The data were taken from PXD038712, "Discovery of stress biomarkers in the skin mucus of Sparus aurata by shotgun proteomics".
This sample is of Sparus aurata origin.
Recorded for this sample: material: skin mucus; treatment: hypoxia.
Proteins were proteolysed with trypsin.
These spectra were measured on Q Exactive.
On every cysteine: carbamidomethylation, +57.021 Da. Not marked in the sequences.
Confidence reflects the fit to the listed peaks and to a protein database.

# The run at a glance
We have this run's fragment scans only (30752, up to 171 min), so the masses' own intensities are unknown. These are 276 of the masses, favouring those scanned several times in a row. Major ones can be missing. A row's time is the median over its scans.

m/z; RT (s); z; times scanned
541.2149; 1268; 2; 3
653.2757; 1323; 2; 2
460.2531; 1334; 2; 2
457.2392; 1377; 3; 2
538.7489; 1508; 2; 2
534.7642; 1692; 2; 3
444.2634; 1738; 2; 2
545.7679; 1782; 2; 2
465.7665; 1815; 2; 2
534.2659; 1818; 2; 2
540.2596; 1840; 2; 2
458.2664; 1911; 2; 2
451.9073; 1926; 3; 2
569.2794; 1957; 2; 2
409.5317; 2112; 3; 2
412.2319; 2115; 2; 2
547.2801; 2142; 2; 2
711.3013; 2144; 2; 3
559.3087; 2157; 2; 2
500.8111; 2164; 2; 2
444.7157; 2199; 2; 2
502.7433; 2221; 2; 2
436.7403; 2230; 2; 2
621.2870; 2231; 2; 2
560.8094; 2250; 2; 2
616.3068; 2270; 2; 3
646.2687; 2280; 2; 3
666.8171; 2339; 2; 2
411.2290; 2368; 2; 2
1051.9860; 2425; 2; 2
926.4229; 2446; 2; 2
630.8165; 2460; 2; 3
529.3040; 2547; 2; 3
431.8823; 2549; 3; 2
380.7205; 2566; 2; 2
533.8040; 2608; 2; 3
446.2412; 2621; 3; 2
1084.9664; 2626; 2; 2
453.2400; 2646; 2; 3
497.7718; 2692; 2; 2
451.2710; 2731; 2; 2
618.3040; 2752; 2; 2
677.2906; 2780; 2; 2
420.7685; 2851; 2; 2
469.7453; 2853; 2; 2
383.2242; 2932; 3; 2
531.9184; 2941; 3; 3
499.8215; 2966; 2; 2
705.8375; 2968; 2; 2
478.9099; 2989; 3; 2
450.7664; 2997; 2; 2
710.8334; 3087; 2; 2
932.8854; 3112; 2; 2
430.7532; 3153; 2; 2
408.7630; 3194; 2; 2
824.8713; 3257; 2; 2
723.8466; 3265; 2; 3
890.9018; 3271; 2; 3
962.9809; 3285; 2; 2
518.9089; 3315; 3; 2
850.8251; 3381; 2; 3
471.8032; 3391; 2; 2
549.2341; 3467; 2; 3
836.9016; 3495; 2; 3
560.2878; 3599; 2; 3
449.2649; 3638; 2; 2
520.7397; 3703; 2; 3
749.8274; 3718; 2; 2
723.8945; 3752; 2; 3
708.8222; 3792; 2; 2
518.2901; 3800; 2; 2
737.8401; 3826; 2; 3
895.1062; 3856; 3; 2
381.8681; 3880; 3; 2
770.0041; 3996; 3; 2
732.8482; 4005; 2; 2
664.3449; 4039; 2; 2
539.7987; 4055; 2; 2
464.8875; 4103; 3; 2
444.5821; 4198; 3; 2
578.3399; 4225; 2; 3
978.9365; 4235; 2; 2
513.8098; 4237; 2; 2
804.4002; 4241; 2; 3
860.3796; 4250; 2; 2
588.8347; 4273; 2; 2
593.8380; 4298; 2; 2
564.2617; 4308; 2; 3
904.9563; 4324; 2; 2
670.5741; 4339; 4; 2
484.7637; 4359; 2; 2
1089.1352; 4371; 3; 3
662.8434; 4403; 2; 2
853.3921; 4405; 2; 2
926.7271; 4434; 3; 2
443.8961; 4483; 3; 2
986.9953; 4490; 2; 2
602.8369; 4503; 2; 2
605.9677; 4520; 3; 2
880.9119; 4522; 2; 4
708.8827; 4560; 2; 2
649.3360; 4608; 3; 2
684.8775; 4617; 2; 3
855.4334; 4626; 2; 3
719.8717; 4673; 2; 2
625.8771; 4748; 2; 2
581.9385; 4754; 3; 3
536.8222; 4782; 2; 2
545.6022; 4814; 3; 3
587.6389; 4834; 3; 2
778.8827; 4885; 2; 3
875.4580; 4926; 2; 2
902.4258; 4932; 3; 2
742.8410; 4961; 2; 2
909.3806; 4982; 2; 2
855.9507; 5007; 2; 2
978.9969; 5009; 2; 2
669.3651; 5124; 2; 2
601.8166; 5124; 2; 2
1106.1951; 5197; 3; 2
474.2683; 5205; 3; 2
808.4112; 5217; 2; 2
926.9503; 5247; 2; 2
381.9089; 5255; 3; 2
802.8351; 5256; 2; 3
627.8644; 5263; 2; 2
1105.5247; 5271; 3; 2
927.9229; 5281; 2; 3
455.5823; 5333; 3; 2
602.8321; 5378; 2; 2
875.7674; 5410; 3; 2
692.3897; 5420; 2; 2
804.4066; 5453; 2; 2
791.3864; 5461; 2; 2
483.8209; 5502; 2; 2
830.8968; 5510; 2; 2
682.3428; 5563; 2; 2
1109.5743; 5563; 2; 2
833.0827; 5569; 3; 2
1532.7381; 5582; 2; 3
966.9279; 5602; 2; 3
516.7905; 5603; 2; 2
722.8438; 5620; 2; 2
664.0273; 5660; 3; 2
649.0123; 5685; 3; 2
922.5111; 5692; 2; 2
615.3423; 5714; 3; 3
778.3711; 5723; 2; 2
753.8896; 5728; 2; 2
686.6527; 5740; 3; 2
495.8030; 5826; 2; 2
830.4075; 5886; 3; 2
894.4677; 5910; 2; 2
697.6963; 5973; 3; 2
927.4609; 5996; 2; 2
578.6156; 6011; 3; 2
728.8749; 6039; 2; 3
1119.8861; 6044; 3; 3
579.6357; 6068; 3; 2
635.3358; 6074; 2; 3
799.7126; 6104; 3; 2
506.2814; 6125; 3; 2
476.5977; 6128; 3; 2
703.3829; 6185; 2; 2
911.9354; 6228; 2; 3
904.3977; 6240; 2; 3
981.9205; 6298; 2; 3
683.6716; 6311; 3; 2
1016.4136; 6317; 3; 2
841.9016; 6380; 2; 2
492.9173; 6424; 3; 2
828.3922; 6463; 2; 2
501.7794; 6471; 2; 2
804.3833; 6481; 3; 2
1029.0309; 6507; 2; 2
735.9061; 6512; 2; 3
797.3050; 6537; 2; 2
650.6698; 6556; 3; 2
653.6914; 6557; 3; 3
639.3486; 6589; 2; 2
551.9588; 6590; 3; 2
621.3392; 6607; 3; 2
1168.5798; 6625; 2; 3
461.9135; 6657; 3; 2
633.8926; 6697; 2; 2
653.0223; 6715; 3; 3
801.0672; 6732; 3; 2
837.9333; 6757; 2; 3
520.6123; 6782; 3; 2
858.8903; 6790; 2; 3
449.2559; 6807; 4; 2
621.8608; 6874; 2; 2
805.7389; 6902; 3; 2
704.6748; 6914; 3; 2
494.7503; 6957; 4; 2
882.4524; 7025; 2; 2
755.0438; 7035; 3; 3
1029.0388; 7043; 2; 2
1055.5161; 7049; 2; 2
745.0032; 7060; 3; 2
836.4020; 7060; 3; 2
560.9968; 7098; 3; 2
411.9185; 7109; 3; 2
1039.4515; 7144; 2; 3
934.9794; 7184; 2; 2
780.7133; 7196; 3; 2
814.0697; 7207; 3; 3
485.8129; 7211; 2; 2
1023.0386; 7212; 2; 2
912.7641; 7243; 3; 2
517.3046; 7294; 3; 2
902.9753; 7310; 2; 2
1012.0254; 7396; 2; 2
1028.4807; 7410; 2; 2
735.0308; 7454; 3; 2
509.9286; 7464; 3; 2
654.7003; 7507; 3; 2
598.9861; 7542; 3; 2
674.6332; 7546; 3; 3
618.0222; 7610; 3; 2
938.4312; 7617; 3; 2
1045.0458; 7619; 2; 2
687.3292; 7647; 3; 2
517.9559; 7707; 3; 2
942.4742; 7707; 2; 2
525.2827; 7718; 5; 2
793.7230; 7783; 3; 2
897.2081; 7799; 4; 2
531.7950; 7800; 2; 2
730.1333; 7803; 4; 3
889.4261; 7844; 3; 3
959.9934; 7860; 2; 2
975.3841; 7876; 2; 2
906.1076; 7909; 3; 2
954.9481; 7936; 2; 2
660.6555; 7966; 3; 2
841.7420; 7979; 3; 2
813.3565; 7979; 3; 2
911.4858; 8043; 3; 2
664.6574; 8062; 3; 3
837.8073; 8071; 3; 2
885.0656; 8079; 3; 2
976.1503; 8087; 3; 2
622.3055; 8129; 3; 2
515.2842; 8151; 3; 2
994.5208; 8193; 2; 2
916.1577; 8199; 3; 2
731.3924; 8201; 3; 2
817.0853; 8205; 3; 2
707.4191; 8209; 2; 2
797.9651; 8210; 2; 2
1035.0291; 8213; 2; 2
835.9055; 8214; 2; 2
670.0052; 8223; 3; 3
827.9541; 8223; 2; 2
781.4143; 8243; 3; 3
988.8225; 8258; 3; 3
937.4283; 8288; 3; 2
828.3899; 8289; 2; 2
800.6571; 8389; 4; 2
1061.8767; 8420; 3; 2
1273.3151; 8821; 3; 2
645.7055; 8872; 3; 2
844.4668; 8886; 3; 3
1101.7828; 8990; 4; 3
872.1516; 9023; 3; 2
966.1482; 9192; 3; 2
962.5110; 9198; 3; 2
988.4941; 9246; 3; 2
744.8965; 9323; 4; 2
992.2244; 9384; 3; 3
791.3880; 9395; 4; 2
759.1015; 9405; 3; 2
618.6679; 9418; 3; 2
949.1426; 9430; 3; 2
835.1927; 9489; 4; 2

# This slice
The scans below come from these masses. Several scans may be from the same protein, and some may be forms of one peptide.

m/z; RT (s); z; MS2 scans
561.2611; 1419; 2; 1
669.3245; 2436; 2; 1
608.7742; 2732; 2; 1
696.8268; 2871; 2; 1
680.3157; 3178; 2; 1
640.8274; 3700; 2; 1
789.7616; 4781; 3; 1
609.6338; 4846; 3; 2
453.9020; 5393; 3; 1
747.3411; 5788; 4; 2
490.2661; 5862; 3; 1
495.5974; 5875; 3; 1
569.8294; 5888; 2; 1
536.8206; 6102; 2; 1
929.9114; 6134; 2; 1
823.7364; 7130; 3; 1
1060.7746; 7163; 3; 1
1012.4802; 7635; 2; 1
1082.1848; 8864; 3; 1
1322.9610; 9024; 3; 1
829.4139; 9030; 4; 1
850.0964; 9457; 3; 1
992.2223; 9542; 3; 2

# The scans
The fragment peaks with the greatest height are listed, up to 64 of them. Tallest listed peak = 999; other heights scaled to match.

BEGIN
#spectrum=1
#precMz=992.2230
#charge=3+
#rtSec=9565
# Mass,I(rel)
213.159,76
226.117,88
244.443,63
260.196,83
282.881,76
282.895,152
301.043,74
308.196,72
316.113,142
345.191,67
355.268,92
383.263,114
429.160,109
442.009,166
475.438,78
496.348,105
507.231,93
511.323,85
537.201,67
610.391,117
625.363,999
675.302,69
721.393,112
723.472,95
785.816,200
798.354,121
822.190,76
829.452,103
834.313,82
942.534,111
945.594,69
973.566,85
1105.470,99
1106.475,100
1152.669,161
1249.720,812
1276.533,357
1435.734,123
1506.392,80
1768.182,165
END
Fragment ions: {"213.159": "b2", "308.196": "int(LPP)", "355.268": "a4", "383.263": "b4", "496.348": "b5", "625.363": "y12^2", "723.472": "b8", "829.452": "y8", "942.534": "y9", "1152.669": "y11", "1249.720": "y12"}
First choice: IVAVIGAVVDVQFDEGLPPILNALEVAGR - very likely
Protein: ATP synthase subunit beta (ATP5F1B, A0A671YXY2)

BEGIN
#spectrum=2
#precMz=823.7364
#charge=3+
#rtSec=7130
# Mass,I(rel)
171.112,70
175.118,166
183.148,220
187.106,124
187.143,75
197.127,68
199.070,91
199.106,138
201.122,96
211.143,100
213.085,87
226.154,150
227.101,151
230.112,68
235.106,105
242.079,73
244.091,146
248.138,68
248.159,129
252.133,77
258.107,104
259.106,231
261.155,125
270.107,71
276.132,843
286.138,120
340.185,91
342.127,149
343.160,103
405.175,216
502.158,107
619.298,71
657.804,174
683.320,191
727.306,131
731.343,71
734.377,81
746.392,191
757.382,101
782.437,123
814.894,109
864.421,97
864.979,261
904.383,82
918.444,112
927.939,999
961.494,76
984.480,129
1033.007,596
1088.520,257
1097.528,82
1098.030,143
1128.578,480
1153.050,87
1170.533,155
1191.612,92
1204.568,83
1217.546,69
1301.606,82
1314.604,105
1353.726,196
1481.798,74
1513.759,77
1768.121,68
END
Fragment ions: {"171.112": "int(LG)", "175.118": "y1", "183.148": "int(PL-CO)", "199.106": "int(EP-CO)", "211.143": "int(PL)", "226.154": "int(PK)", "227.101": "int(EP)", "230.112": "int(QE-CO)", "248.138": "a2", "258.107": "int(QE)", "259.106": "b2-NH3", "276.132": "b2", "286.138": "int(LGD)", "340.185": "int(EPL)", "342.127": "int(PED)", "405.175": "b3", "502.158": "int(PEDC)", "727.306": "int(PEDCPK)", "746.392": "y6", "757.382": "y13^2", "814.894": "y14^2", "918.444": "y8", "927.939": "y16^2", "984.480": "y17^2", "1033.007": "y18^2", "1088.520": "y19-H2O^2", "1097.528": "y19^2", "1098.030": "y19^2+i", "1128.578": "y10", "1153.050": "y20-NH3^2", "1353.726": "y12", "1513.759": "y13"}
First choice: FQEPLPEDCPKPLGDLINACR - near certain
Protein: Mixed lineage kinase domain like pseudokinase (MLKL, A0A671U353)

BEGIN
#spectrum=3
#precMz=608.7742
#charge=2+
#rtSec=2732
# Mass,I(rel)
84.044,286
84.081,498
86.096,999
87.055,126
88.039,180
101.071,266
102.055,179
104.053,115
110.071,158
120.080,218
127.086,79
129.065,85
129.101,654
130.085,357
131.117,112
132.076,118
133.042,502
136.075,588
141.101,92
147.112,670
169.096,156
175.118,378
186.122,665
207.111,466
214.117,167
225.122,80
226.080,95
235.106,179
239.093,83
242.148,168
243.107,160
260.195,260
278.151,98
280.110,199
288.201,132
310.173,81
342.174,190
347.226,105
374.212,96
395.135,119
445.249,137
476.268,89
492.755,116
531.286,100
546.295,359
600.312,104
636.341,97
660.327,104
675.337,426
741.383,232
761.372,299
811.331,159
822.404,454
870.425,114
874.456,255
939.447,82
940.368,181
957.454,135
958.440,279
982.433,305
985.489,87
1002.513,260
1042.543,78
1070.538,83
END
Fragment ions: {"84.044": "imm(E-H2O)", "101.071": "imm(Q)", "102.055": "imm(E)", "120.080": "imm(F)", "133.042": "imm(C(cam))", "136.075": "imm(Y)", "175.118": "y1", "207.111": "a2", "235.106": "b2", "374.212": "y3", "395.135": "b3", "445.249": "y4", "546.295": "y5", "675.337": "y6", "822.404": "y7", "982.433": "y8"}
First choice: AYCFETAAQR - near certain
Protein: GDP-fucose protein O-fucosyltransferase 1 (POFUT1, A0A671U6E0)
Likely interfering peptide: NVQLTENEIR, charge 2, m/z 608.32; its peaks: b2 214.117, y2 288.201, b3 342.174, y4 531.286, y5 660.327, y6 761.372, y7 874.456, y8 1002.513

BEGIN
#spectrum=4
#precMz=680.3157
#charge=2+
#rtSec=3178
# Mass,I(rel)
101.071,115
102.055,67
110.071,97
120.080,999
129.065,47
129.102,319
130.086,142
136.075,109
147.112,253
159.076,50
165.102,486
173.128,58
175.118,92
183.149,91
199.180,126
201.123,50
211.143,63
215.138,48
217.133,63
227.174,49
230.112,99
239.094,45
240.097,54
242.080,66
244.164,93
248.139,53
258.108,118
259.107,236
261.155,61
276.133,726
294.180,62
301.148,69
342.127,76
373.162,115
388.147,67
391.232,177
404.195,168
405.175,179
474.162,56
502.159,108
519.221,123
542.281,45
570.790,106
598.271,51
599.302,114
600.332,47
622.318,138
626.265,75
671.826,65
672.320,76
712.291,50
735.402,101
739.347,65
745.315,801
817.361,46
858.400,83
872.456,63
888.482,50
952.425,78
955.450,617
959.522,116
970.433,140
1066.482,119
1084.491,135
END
Against scan 2, this peptide measures about 1109.57 Da lighter. Shared peaks include that scan's b2 and b3. Moved by the same mass, divided by the ion's charge: that scan's y13 to 404.195 (y3 here), y16^2 to 373.162 (y6^2 here).
Fragment ions: {"101.071": "imm(Q)", "102.055": "imm(E)", "120.080": "imm(F)", "129.102": "y1-H2O", "130.086": "y1-NH3", "147.112": "y1", "183.149": "int(PL-CO)", "211.143": "int(PL)", "230.112": "int(QE-CO)", "240.097": "int(QE-H2O)", "244.164": "y2", "248.139": "a2", "258.108": "int(QE)", "259.107": "b2-NH3", "276.133": "b2", "342.127": "int(PED)", "373.162": "y6^2", "388.147": "b3-NH3", "404.195": "y3", "405.175": "b3", "502.159": "int(PEDC)", "519.221": "y4", "598.271": "y10-NH3^2", "712.291": "int(PLPEDC)", "745.315": "y6", "858.400": "y7", "955.450": "y8", "1066.482": "y9-H2O", "1084.491": "y9"}
First choice: FQEPLPEDCPK - near certain
Protein: Mixed lineage kinase domain like pseudokinase (MLKL, A0A671U353)
Likely interfering peptide: YGGPNHISGSPFK, charge 2, m/z 680.84; its peaks: y2 294.180, y3 391.232, y6 622.318, b6 626.265, y7 735.402, b7 739.347, y8 872.456, b10 970.433

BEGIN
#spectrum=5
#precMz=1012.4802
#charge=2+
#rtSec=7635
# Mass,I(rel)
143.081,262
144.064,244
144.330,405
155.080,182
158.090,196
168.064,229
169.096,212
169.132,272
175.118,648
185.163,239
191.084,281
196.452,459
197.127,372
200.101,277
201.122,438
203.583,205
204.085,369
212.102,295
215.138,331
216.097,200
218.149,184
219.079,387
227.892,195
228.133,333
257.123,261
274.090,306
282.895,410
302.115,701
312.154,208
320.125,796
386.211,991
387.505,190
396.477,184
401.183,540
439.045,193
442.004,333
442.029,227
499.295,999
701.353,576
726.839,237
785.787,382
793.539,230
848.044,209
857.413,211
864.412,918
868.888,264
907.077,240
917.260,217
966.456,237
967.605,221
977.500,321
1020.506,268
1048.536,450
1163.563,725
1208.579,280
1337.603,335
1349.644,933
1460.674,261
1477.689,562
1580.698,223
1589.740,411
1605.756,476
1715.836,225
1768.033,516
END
Fragment ions: {"158.090": "y1-NH3", "175.118": "y1", "191.084": "a2", "201.122": "int(TV)", "212.102": "int(PN)", "219.079": "b2", "228.133": "int(VQ)", "257.123": "int(QQ)", "302.115": "b3-H2O", "320.125": "b3", "386.211": "y3", "401.183": "b4-H2O", "499.295": "y4", "701.353": "y6", "864.412": "y7", "977.500": "y8", "1048.536": "y9", "1163.563": "y10", "1349.644": "y11", "1460.674": "y12-NH3", "1477.689": "y12", "1605.756": "y13"}
First choice: SMTVQQWDAIYSDLPNR - near certain
Protein: Phosphoacetylglucosamine mutase (PGM3, A0A671X0C9)

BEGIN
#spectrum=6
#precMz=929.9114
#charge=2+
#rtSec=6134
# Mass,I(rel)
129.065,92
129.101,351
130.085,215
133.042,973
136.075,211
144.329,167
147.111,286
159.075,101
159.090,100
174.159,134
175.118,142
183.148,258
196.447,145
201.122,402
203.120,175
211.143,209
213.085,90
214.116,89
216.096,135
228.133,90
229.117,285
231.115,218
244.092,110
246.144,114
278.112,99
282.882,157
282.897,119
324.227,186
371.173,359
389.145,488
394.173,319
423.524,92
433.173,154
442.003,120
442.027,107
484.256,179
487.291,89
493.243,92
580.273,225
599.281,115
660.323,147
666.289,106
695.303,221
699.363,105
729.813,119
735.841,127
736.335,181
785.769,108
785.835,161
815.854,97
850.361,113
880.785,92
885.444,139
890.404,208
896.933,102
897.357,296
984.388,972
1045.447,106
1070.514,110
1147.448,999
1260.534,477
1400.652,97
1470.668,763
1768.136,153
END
Fragment ions: {"129.101": "y1-H2O", "130.085": "y1-NH3", "133.042": "imm(C(cam))", "136.075": "imm(Y)", "147.111": "y1", "183.148": "int(PL-CO)", "201.122": "a2", "211.143": "int(PL)", "229.117": "b2", "324.227": "int(PLL)", "371.173": "int(ICP)", "389.145": "b3", "394.173": "y3", "484.256": "int(ICPL)", "487.291": "int(PLLY)", "493.243": "y4", "580.273": "y5", "599.281": "b5", "695.303": "y6", "735.841": "y13^2", "815.854": "y14^2", "897.357": "y8", "984.388": "y9", "1147.448": "y10", "1260.534": "y11", "1470.668": "y13"}
First choice: DICPLLYSSDDSVCSK - near certain
Protein: Nuclear pore complex protein Nup155 (NUP155, A0A671YH61)

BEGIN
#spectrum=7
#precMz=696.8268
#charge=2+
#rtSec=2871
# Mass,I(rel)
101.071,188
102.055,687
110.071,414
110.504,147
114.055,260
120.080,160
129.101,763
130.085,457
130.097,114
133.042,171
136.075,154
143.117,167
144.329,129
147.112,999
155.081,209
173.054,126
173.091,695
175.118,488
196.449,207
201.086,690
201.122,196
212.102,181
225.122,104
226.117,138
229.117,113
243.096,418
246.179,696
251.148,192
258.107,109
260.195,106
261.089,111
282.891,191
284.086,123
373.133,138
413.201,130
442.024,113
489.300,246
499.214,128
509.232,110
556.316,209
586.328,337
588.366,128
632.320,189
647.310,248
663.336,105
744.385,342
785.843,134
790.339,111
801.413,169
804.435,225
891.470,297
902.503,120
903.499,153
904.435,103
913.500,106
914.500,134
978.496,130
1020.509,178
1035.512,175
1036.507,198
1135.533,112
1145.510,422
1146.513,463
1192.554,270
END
Fragment ions: {"102.055": "imm(E)", "129.101": "y1-H2O", "130.085": "y1-NH3", "147.112": "y1", "173.091": "a2", "201.086": "b2", "258.107": "b3", "260.195": "y2", "373.133": "b4", "489.300": "y5", "588.366": "y6", "804.435": "y8", "891.470": "y9", "1020.509": "y10", "1135.533": "y11", "1192.554": "y12"}
First choice: AEGDESSEVSAALK - near certain
Protein: Apolipoprotein B (APOB, A0A671VIR8)

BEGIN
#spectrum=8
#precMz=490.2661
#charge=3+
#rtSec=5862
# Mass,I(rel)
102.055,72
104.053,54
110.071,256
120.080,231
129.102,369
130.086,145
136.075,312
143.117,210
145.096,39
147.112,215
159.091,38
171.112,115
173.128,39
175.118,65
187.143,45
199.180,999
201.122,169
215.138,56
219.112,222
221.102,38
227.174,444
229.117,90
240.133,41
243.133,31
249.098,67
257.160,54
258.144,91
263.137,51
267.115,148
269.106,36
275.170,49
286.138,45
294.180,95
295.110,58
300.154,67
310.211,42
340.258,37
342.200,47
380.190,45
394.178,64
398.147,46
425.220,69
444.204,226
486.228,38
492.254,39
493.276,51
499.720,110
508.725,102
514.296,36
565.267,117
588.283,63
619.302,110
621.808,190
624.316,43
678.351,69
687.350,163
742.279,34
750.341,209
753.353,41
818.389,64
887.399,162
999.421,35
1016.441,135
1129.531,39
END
Fragment ions: {"102.055": "imm(E)", "104.053": "imm(M)", "110.071": "imm(H)", "129.102": "y1-H2O", "130.086": "y1-NH3", "147.112": "y1", "199.180": "a2", "215.138": "int(IE-CO)", "227.174": "b2", "243.133": "int(IE)", "257.160": "y2-H2O", "258.144": "y2-NH3", "269.106": "int(HM)", "275.170": "y2", "340.258": "b3", "380.190": "int(IEH)", "398.147": "int(EHM)", "444.204": "y7^2", "493.276": "int(LIEH)", "499.720": "y8-H2O^2", "508.725": "y8^2", "565.267": "y9^2", "619.302": "y5", "621.808": "y10^2", "678.351": "y11^2", "750.341": "y6", "887.399": "y7", "999.421": "y8-NH3", "1016.441": "y8", "1129.531": "y9"}
First choice: ILLIEHMESQQK - near certain
Protein: Mixed lineage kinase domain like pseudokinase (MLKL, A0A671U353)
Likely interfering peptide: YMVYMFK, charge 2, m/z 491.23; its peaks: y2 294.180, b2 295.110, b3 394.178, y3 425.220, y4 588.283, y5 687.350, y6 818.389

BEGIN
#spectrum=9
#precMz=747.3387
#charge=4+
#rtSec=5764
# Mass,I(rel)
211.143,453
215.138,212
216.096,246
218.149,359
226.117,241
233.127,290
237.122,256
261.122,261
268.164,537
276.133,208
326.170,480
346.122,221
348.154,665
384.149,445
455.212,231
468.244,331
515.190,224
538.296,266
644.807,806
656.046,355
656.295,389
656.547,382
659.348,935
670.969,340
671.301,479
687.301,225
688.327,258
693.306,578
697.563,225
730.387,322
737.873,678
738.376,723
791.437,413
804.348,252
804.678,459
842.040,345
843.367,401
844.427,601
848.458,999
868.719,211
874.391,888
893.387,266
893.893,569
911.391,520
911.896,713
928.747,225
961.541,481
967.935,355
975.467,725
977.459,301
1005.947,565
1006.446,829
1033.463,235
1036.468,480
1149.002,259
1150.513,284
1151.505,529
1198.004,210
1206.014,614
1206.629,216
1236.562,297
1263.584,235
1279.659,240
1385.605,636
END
Fragment ions: {"218.149": "y2", "326.170": "int(PID)", "346.122": "int(DET)", "348.154": "b3-H2O", "455.212": "int(PIDE)", "468.244": "y4", "656.046": "y23^4", "656.295": "y23^4+i", "656.547": "y23^4+2i", "671.301": "y6-NH3", "687.301": "int(PIDETM)", "688.327": "y6", "693.306": "y12^2", "804.348": "y21^3", "804.678": "y21^3+i", "842.040": "y22^3", "874.391": "y23^3", "911.391": "y16^2", "911.896": "y16^2+i", "928.747": "y24^3", "967.935": "y17^2", "1033.463": "y18^2", "1036.468": "y9", "1151.505": "y10", "1206.014": "y21^2", "1385.605": "y12"}
First choice: TTYPIDETMIHNGQPHDSNFGYSYAK - near certain
Protein: GDP-L-fucose synthase (GFUS, A0A671VRG1)
Likely interfering peptide: QSAGGMLGPGVYLSR, charge 2, m/z 746.88; its peaks: b2 216.096, y4 538.296, y7 791.437, y8 848.458, y9 961.541, y12 1206.629

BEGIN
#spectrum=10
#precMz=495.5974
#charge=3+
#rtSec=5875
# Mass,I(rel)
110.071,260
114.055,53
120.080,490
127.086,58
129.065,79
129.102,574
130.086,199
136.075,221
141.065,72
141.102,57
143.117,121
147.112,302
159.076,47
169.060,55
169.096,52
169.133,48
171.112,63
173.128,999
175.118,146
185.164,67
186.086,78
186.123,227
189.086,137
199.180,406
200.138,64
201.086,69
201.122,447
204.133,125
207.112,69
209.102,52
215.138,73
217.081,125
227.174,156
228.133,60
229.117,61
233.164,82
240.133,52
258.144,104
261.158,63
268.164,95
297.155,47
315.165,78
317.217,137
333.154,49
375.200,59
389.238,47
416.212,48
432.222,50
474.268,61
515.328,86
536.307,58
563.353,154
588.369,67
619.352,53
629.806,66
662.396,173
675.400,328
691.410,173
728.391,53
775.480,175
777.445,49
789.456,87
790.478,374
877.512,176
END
Compared with scan 8, this peptide measures about 15.99 Da heavier. Recurring here: that scan's b2 and y1. Shifted by that mass, divided by the ion's charge: that scan's y10^2 to 629.806.
Fragment ions: {"110.071": "imm(H)", "129.102": "y1-H2O", "130.086": "y1-NH3", "147.112": "y1", "199.180": "a2", "227.174": "b2", "258.144": "y2-NH3", "474.268": "precursor-CH4SO^3", "629.806": "y10^2"}
First choice: ILLIEHM[+15.9949]ESQQK - toss-up
Protein: Mixed lineage kinase domain like pseudokinase (MLKL, A0A671U353), if the peptide is right
Likely interfering peptide: LSNIFVIGK, charge 2, m/z 495.80; its peaks: b2 201.122, y2 204.133, b3 315.165, y3 317.217, y5 563.353, y7 790.478, y8 877.512

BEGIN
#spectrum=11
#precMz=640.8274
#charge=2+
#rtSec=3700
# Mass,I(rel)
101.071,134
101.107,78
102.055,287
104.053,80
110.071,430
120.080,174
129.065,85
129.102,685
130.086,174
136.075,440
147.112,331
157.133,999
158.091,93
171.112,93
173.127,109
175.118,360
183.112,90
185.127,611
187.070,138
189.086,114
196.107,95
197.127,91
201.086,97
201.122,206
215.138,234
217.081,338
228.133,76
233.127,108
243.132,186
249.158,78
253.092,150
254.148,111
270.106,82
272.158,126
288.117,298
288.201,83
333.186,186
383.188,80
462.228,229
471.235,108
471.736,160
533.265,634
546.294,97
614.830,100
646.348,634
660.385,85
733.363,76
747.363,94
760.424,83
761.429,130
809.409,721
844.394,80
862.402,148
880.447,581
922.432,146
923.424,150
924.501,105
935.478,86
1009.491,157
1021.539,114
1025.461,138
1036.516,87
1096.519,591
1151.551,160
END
Fragment ions: {"102.055": "imm(E)", "136.075": "imm(Y)", "157.133": "a2", "158.091": "y1-NH3", "173.127": "int(LS-CO)", "175.118": "y1", "183.112": "int(LS-H2O)", "185.127": "b2", "189.086": "int(SE-CO)", "201.086": "int(EA)", "201.122": "int(LS)", "217.081": "int(SE)", "254.148": "b3-H2O", "270.106": "int(SEA-H2O)", "272.158": "b3", "288.117": "int(SEA)", "333.186": "y3", "383.188": "b4-H2O", "462.228": "y4", "533.265": "y5", "646.348": "y6", "809.409": "y7", "880.447": "y8", "1009.491": "y9", "1096.519": "y10"}
First choice: ALSEAYLAETGR - near certain
Protein: Annexin (anxa3b, A0A671W8I4)

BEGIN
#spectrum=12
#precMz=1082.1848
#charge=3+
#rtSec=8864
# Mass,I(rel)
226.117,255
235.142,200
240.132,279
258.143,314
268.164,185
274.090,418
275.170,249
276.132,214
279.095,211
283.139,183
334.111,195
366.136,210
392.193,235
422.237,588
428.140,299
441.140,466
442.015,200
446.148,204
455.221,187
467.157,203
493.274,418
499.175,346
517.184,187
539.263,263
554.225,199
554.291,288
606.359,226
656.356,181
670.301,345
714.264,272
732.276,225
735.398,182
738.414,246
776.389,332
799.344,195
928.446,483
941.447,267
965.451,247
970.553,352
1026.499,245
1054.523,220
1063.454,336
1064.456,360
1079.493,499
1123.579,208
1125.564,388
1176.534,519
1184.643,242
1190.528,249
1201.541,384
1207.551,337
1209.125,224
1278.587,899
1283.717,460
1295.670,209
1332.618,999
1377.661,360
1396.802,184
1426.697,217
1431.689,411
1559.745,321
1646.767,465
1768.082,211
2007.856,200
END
Fragment ions: {"240.132": "int(APA)", "258.143": "y2-NH3", "275.170": "y2", "283.139": "int(PAN)", "422.237": "y3", "455.221": "int(PANTA)", "467.157": "int(GMYD)", "493.274": "y4", "554.291": "int(PANTAV)", "606.359": "y5", "735.398": "y6", "738.414": "b8", "965.451": "y8", "1026.499": "b10", "1079.493": "y9", "1125.564": "b11", "1190.528": "y10-NH3", "1207.551": "y10", "1278.587": "y11", "1295.670": "b13", "1377.661": "y12", "1426.697": "b14"}
First choice: LAPANTAVCQVIGMYDYVAQNDDELAFQK - near certain
Protein: Intersectin 1 (ITSN1, A0A671WMD2)
Likely interfering peptide: DDNTASGAVGVLTYEMFNMK, charge 2, m/z 1081.99; its peaks: y3 392.193, b4 446.148, b5 517.184, y4 539.263, y5 670.301, b8 732.276, y6 799.344, y8 1063.454, y9 1176.534, y11 1332.618, y12 1431.689, y14 1559.745

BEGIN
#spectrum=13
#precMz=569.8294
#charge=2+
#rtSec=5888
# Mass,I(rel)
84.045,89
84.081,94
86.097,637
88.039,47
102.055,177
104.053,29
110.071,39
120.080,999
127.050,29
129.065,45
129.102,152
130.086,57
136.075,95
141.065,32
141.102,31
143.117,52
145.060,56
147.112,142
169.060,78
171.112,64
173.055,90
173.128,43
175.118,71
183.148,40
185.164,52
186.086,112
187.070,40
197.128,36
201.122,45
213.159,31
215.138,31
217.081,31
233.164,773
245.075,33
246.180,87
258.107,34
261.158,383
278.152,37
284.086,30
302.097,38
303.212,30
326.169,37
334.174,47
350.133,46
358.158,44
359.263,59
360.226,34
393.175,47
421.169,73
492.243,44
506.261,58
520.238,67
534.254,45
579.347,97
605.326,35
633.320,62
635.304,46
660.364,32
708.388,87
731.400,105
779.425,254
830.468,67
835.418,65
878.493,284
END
Fragment ions: {"84.045": "imm(E-H2O)", "84.081": "imm(K-NH3)", "86.097": "imm(L/I)", "102.055": "imm(E)", "120.080": "imm(F)", "129.102": "y1-H2O", "130.086": "y1-NH3", "136.075": "imm(Y)", "143.117": "int(VA-CO)", "147.112": "y1", "169.060": "int(EG-H2O)", "171.112": "int(VA)", "185.164": "int(LV-CO)", "187.070": "int(EG)", "213.159": "int(LV)", "233.164": "a2", "246.180": "y2", "258.107": "int(AEG)", "261.158": "b2", "334.174": "int(GYI)", "350.133": "int(EGY)", "359.263": "y3", "360.226": "b3", "421.169": "int(AEGY)", "579.347": "y5", "708.388": "y6", "779.425": "y7", "878.493": "y8"}
First choice: FLVAEGYIVK - near certain
Protein: Mixed lineage kinase domain like pseudokinase (MLKL, A0A671U353)

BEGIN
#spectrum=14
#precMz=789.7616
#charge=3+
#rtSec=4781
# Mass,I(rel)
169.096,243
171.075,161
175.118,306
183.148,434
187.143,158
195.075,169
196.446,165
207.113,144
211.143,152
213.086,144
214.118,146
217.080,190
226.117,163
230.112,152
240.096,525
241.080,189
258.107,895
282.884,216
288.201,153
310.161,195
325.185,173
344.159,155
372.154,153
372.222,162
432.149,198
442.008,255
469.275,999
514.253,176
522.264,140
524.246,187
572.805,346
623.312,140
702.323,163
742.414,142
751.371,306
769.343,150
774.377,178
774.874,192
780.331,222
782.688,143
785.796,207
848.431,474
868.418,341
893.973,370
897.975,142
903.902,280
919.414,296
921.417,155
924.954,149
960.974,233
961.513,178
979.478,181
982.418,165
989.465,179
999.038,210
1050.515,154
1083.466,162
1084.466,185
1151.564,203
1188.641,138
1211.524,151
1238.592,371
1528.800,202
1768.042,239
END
Fragment ions: {"230.112": "a2", "240.096": "b2-H2O", "241.080": "b2-NH3", "258.107": "b2", "325.185": "int(NIP)", "372.222": "y3", "469.275": "y4", "742.414": "y13^2", "893.973": "y16^2", "961.513": "y8", "999.038": "y18^2", "1188.641": "y10"}
First choice: EQIPITDSPVVVQQHNIPPQK - very likely
Protein: Nuclear pore complex protein Nup155 (NUP155, A0A671YH61)

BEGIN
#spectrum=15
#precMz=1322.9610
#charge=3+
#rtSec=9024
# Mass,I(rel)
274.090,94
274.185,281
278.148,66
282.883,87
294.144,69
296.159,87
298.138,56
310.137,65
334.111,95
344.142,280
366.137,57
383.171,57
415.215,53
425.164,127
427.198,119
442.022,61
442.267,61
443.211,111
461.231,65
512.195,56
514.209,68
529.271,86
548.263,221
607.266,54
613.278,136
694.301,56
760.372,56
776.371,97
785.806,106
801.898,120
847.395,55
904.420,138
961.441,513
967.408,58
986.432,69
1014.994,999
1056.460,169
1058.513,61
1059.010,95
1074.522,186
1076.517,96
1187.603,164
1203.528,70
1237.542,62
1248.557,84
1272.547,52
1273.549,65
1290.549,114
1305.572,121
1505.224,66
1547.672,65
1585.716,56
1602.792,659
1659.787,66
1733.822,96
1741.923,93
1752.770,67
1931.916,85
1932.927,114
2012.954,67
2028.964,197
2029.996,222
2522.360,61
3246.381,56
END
Fragment ions: none made
First choice: no reliable match

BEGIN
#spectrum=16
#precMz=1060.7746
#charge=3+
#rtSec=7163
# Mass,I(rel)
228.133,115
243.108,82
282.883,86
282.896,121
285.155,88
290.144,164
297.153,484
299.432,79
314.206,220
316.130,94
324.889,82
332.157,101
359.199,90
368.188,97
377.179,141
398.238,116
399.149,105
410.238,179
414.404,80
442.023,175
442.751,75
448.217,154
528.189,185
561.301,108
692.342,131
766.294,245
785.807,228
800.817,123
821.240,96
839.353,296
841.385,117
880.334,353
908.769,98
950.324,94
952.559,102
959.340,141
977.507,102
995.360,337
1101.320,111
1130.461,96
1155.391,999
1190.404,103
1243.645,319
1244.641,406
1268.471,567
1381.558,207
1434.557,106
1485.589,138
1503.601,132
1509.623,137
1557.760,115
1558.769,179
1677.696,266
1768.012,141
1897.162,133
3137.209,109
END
Fragment ions: {"290.144": "y2", "297.153": "int(PAQ)", "314.206": "b3", "368.188": "int(APAQ)", "399.149": "int(PDGE)", "410.238": "int(PAQL)", "528.189": "int(PDGEE)", "766.294": "y6", "839.353": "y14^2", "841.385": "b8", "880.334": "y7", "995.360": "y8", "1130.461": "b10", "1155.391": "y9", "1268.471": "y10", "1381.558": "y11", "1485.589": "b14-H2O", "1503.601": "b14", "1509.623": "y12", "1677.696": "y14"}
First choice: SILPDGEECEAACAPAQLICDNGCCVDR - very likely
Protein: Serine peptidase inhibitor, Kunitz type 1 b (LOC115573527, A0A671TUN6)

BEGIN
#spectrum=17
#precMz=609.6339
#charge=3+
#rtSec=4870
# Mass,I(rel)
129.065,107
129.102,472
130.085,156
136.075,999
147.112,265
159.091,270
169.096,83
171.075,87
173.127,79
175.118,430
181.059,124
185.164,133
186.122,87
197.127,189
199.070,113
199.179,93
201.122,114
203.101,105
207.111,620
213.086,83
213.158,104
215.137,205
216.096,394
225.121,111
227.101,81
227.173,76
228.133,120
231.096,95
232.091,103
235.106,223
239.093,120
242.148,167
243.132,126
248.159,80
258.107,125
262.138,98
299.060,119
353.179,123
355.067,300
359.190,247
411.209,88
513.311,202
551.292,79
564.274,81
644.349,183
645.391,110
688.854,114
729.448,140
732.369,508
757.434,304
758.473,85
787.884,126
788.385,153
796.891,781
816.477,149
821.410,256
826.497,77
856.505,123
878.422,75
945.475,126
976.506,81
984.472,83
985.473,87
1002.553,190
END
Fragment ions: {"136.075": "imm(Y)", "175.118": "y1", "207.111": "a2", "216.096": "int(SAG)", "228.133": "int(AGV)", "235.106": "b2", "551.292": "y10^2", "688.854": "y12^2", "732.369": "y13^2", "787.884": "y14-H2O^2", "788.385": "y14-H2O^2+i", "796.891": "y14^2", "878.422": "y15^2", "945.475": "y9"}
First choice: AYESFQRPSAGVLMDR - very likely
Protein: Mixed lineage kinase domain like pseudokinase (MLKL, A0A671U353)

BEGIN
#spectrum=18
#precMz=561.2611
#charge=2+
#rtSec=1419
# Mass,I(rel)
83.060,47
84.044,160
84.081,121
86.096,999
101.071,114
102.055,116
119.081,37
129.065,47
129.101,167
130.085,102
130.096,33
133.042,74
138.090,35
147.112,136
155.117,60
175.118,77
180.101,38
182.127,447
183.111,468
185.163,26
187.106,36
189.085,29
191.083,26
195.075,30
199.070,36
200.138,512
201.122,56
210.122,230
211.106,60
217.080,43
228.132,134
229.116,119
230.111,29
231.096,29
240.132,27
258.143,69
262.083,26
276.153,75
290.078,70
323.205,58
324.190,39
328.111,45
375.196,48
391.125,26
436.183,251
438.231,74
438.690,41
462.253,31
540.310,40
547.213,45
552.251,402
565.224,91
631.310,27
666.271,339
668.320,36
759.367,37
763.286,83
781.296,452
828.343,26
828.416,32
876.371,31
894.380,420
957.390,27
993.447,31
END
Fragment ions: {"84.044": "imm(E-H2O)", "84.081": "imm(K-NH3)", "86.096": "imm(L/I)", "101.071": "a1", "102.055": "imm(E)", "129.101": "y1-H2O", "130.085": "y1-NH3", "133.042": "imm(C(cam))", "147.112": "y1", "189.085": "int(DT-CO)", "199.070": "int(DT-H2O)", "200.138": "a2", "201.122": "int(LD-CO)", "210.122": "b2-H2O", "211.106": "b2-NH3", "217.080": "int(DT)", "228.132": "b2", "229.116": "int(LD)", "231.096": "int(TE)", "258.143": "y2-H2O", "262.083": "int(EC-CO)", "276.153": "y2", "290.078": "int(EC)", "323.205": "b3-H2O", "324.190": "b3-NH3", "391.125": "int(TEC)", "436.183": "y3", "438.231": "b4-H2O", "438.690": "y7-H2O^2", "547.213": "y4-H2O", "552.251": "precursor-H2O^2", "565.224": "y4", "666.271": "y5", "668.320": "b6-H2O", "763.286": "y6-H2O", "781.296": "y6", "828.343": "b7-H2O", "876.371": "y7-H2O", "894.380": "y7", "957.390": "b8-H2O", "993.447": "y8"}
First choice: QVLDTECEK - near certain
Protein: Mixed lineage kinase domain like pseudokinase (MLKL, A0A671U353)

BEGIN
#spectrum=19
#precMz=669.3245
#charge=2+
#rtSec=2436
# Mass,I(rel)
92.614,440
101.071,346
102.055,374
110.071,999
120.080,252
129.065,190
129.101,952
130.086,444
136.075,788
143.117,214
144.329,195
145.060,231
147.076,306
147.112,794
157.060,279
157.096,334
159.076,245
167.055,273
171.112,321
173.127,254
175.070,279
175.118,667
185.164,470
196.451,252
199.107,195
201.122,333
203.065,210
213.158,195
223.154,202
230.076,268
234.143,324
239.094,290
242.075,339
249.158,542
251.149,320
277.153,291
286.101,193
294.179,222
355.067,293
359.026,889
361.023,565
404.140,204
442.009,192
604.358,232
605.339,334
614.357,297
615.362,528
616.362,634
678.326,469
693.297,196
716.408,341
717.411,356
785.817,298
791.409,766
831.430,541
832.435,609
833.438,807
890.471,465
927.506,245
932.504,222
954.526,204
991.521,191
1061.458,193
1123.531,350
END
Fragment ions: {"102.055": "imm(E)", "129.101": "y1-H2O", "130.086": "y1-NH3", "145.060": "b2", "147.112": "y1", "242.075": "b3-H2O", "678.326": "y6", "791.409": "y7", "890.471": "y8", "991.521": "y9"}
First choice: GSDSTVLTEDSVK - near certain
Protein: Anaphase-promoting complex subunit 5 (ANAPC5, A0A671XEC0)

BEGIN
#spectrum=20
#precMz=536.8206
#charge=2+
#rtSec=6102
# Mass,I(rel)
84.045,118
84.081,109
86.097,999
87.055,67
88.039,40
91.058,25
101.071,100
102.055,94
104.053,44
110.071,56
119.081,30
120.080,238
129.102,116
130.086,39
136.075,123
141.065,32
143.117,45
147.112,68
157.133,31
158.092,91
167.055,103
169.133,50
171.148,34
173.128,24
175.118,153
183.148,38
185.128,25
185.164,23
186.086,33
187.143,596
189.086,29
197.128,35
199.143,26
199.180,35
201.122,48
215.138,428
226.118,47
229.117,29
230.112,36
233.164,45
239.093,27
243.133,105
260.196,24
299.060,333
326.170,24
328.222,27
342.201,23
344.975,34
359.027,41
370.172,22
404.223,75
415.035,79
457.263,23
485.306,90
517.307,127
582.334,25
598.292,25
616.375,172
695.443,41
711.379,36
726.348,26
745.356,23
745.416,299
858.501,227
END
Fragment ions: {"84.045": "imm(E-H2O)", "86.097": "imm(L/I)", "101.071": "imm(Q)", "102.055": "imm(E)", "158.092": "y1-NH3", "175.118": "y1", "187.143": "a2", "197.128": "b2-H2O", "201.122": "int(EV-CO)", "215.138": "b2", "229.117": "int(EV)", "230.112": "int(TQ)", "243.133": "int(IE)", "328.222": "b3", "342.201": "int(IEV)", "404.223": "y3", "457.263": "b4", "517.307": "y4", "616.375": "y5", "745.416": "y6", "858.501": "y7"}
First choice: TLIEVLTQR - near certain
Protein: Annexin (anxa3b, A0A671W8I4)

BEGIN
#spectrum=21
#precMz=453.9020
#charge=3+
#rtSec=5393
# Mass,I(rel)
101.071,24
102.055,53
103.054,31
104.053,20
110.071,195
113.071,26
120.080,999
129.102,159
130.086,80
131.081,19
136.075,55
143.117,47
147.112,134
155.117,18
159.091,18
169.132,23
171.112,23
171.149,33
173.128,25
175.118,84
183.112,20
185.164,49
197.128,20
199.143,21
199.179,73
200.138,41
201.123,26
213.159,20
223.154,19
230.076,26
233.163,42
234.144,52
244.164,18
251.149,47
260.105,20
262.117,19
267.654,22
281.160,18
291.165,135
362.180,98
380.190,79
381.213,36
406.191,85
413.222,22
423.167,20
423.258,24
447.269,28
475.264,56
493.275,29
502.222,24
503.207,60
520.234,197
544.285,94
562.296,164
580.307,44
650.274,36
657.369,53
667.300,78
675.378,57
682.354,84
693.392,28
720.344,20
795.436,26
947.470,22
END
Fragment ions: {"102.055": "a1", "110.071": "imm(H)", "120.080": "imm(F)", "129.102": "y1-H2O", "130.086": "y1-NH3", "147.112": "y1", "173.128": "int(IS-CO)", "183.112": "int(IS-H2O)", "201.123": "int(IS)", "223.154": "int(LH-CO)", "230.076": "int(ND)", "234.144": "y2", "251.149": "int(LH)", "262.117": "int(FN)", "291.165": "y3", "362.180": "b3-H2O", "380.190": "b3", "406.191": "y4", "475.264": "b4-H2O", "493.275": "b4", "502.222": "y5-H2O", "503.207": "y5-NH3", "520.234": "y5", "562.296": "b5-H2O", "580.307": "b5", "650.274": "y6-NH3", "667.300": "y6", "675.378": "b6-H2O", "693.392": "b6"}
First choice: ELHISLFNDGSK - near certain
Protein: Phosphoacetylglucosamine mutase (PGM3, A0A671X0C9)

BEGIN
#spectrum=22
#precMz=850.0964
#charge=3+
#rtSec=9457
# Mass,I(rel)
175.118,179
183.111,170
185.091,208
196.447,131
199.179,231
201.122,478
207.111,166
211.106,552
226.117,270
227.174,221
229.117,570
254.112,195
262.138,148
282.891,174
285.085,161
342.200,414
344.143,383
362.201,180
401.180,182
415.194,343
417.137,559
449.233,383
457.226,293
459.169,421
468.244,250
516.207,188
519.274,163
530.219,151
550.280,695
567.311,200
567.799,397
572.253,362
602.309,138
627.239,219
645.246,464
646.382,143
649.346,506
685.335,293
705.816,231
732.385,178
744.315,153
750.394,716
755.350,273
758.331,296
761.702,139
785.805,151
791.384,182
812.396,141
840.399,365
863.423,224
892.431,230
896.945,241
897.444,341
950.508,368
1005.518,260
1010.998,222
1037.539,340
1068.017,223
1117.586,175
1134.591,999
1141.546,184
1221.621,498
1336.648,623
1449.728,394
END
Fragment ions: {"185.091": "int(SP)", "199.179": "int(LL-CO)", "201.122": "a2", "211.106": "b2-H2O", "227.174": "int(LL)", "229.117": "b2", "342.200": "int(LDL)", "344.143": "int(DDL)", "362.201": "y3", "401.180": "int(VWD)", "415.194": "b3", "417.137": "int(WDD)", "449.233": "y4", "457.226": "int(DLDL)", "459.169": "int(DDLD)", "516.207": "int(VWDD)", "519.274": "y10^2", "530.219": "b4", "550.280": "y5", "567.799": "y11^2", "602.309": "y12-H2O^2", "627.239": "b5-H2O", "645.246": "b5", "649.346": "y6", "732.385": "y7-H2O", "750.394": "y7", "758.331": "b6", "950.508": "y9", "1037.539": "y10", "1134.591": "y11", "1221.621": "y12", "1336.648": "y13", "1449.728": "y14"}
First choice: [+42.0106]-SVWDDLDLLLDSPSSLTVTSNTK - near certain
Protein: Annexin (anxa3b, A0A671W8I4)

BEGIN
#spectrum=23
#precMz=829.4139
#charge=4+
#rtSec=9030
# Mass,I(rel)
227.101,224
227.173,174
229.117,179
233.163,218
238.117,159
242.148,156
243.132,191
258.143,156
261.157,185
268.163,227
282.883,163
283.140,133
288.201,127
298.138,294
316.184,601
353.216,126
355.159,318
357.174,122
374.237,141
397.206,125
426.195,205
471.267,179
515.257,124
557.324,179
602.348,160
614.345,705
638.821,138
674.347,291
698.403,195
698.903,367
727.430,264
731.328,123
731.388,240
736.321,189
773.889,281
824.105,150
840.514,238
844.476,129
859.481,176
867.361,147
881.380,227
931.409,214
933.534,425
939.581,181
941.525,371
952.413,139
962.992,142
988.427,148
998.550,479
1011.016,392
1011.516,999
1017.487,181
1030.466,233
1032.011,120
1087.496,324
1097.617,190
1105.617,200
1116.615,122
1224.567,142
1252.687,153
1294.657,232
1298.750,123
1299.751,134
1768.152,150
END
Fragment ions: {"258.143": "y2-NH3", "374.237": "y3", "471.267": "y8^2", "515.257": "b5-H2O", "602.348": "y5", "731.388": "y6", "844.476": "y7", "941.525": "y8", "998.550": "y9", "1097.617": "y10"}
First choice: GFQSILGGEYDALPEQAFYMVGPIEEVVQK - toss-up
Protein: ATP synthase subunit beta (ATP5F1B, A0A671YXY2), if the peptide is right

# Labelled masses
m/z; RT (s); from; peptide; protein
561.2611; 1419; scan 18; QVLDTECEK; MLKL
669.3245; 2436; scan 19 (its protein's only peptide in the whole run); GSDSTVLTEDSVK; ANAPC5 (rests on one peptide)
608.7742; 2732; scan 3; AYCFETAAQR; POFUT1
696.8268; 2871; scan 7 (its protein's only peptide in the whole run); AEGDESSEVSAALK; APOB (rests on one peptide)
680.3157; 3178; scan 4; FQEPLPEDCPK; MLKL
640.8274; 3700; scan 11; ALSEAYLAETGR; anxa3b
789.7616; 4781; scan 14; EQIPITDSPVVVQQHNIPPQK; NUP155
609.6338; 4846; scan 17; AYESFQRPSAGVLMDR; MLKL
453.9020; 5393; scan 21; ELHISLFNDGSK; PGM3
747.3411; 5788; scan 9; TTYPIDETMIHNGQPHDSNFGYSYAK; GFUS
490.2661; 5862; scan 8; ILLIEHMESQQK; MLKL
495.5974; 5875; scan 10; ILLIEHM[+15.9949]ESQQK (uncertain); MLKL, if the peptide is right
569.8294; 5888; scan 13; FLVAEGYIVK; MLKL
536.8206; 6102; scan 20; TLIEVLTQR; anxa3b
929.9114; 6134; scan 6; DICPLLYSSDDSVCSK; NUP155
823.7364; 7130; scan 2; FQEPLPEDCPKPLGDLINACR; MLKL
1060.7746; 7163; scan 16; SILPDGEECEAACAPAQLICDNGCCVDR; Serine peptidase inhibitor, Kunitz type 1 b (A0A671TUN6)
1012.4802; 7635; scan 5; SMTVQQWDAIYSDLPNR; PGM3
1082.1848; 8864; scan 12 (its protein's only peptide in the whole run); LAPANTAVCQVIGMYDYVAQNDDELAFQK; ITSN1 (rests on one peptide)
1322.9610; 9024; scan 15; unknown; -
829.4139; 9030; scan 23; GFQSILGGEYDALPEQAFYMVGPIEEVVQK (uncertain); ATP5F1B, if the peptide is right
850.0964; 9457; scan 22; [+42.0106]-SVWDDLDLLLDSPSSLTVTSNTK; anxa3b
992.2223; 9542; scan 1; IVAVIGAVVDVQFDEGLPPILNALEVAGR; ATP5F1B

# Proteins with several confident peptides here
- Scans 2, 4, 8, 13, 17 and 18: 6 peptides of Mixed lineage kinase domain like pseudokinase (MLKL, A0A671U353). These scans cover residues 147-158, 284-292, 330-339 and 423-459 of its 469 residues. Scan 10 may belong here too.
- Scans 5 and 21: 2 peptides of Phosphoacetylglucosamine mutase (PGM3, A0A671X0C9). These scans cover residues 233-244 and 438-454 of its 546 residues.
- Scans 6 and 14: 2 peptides of Nuclear pore complex protein Nup155 (NUP155, A0A671YH61). These scans cover residues 476-496 and 837-852 of its 1367 residues.
- Scans 11, 20 and 22: 3 peptides of Annexin (anxa3b, A0A671W8I4). These scans cover residues 2-24, 55-63 and 142-153 of its 338 residues.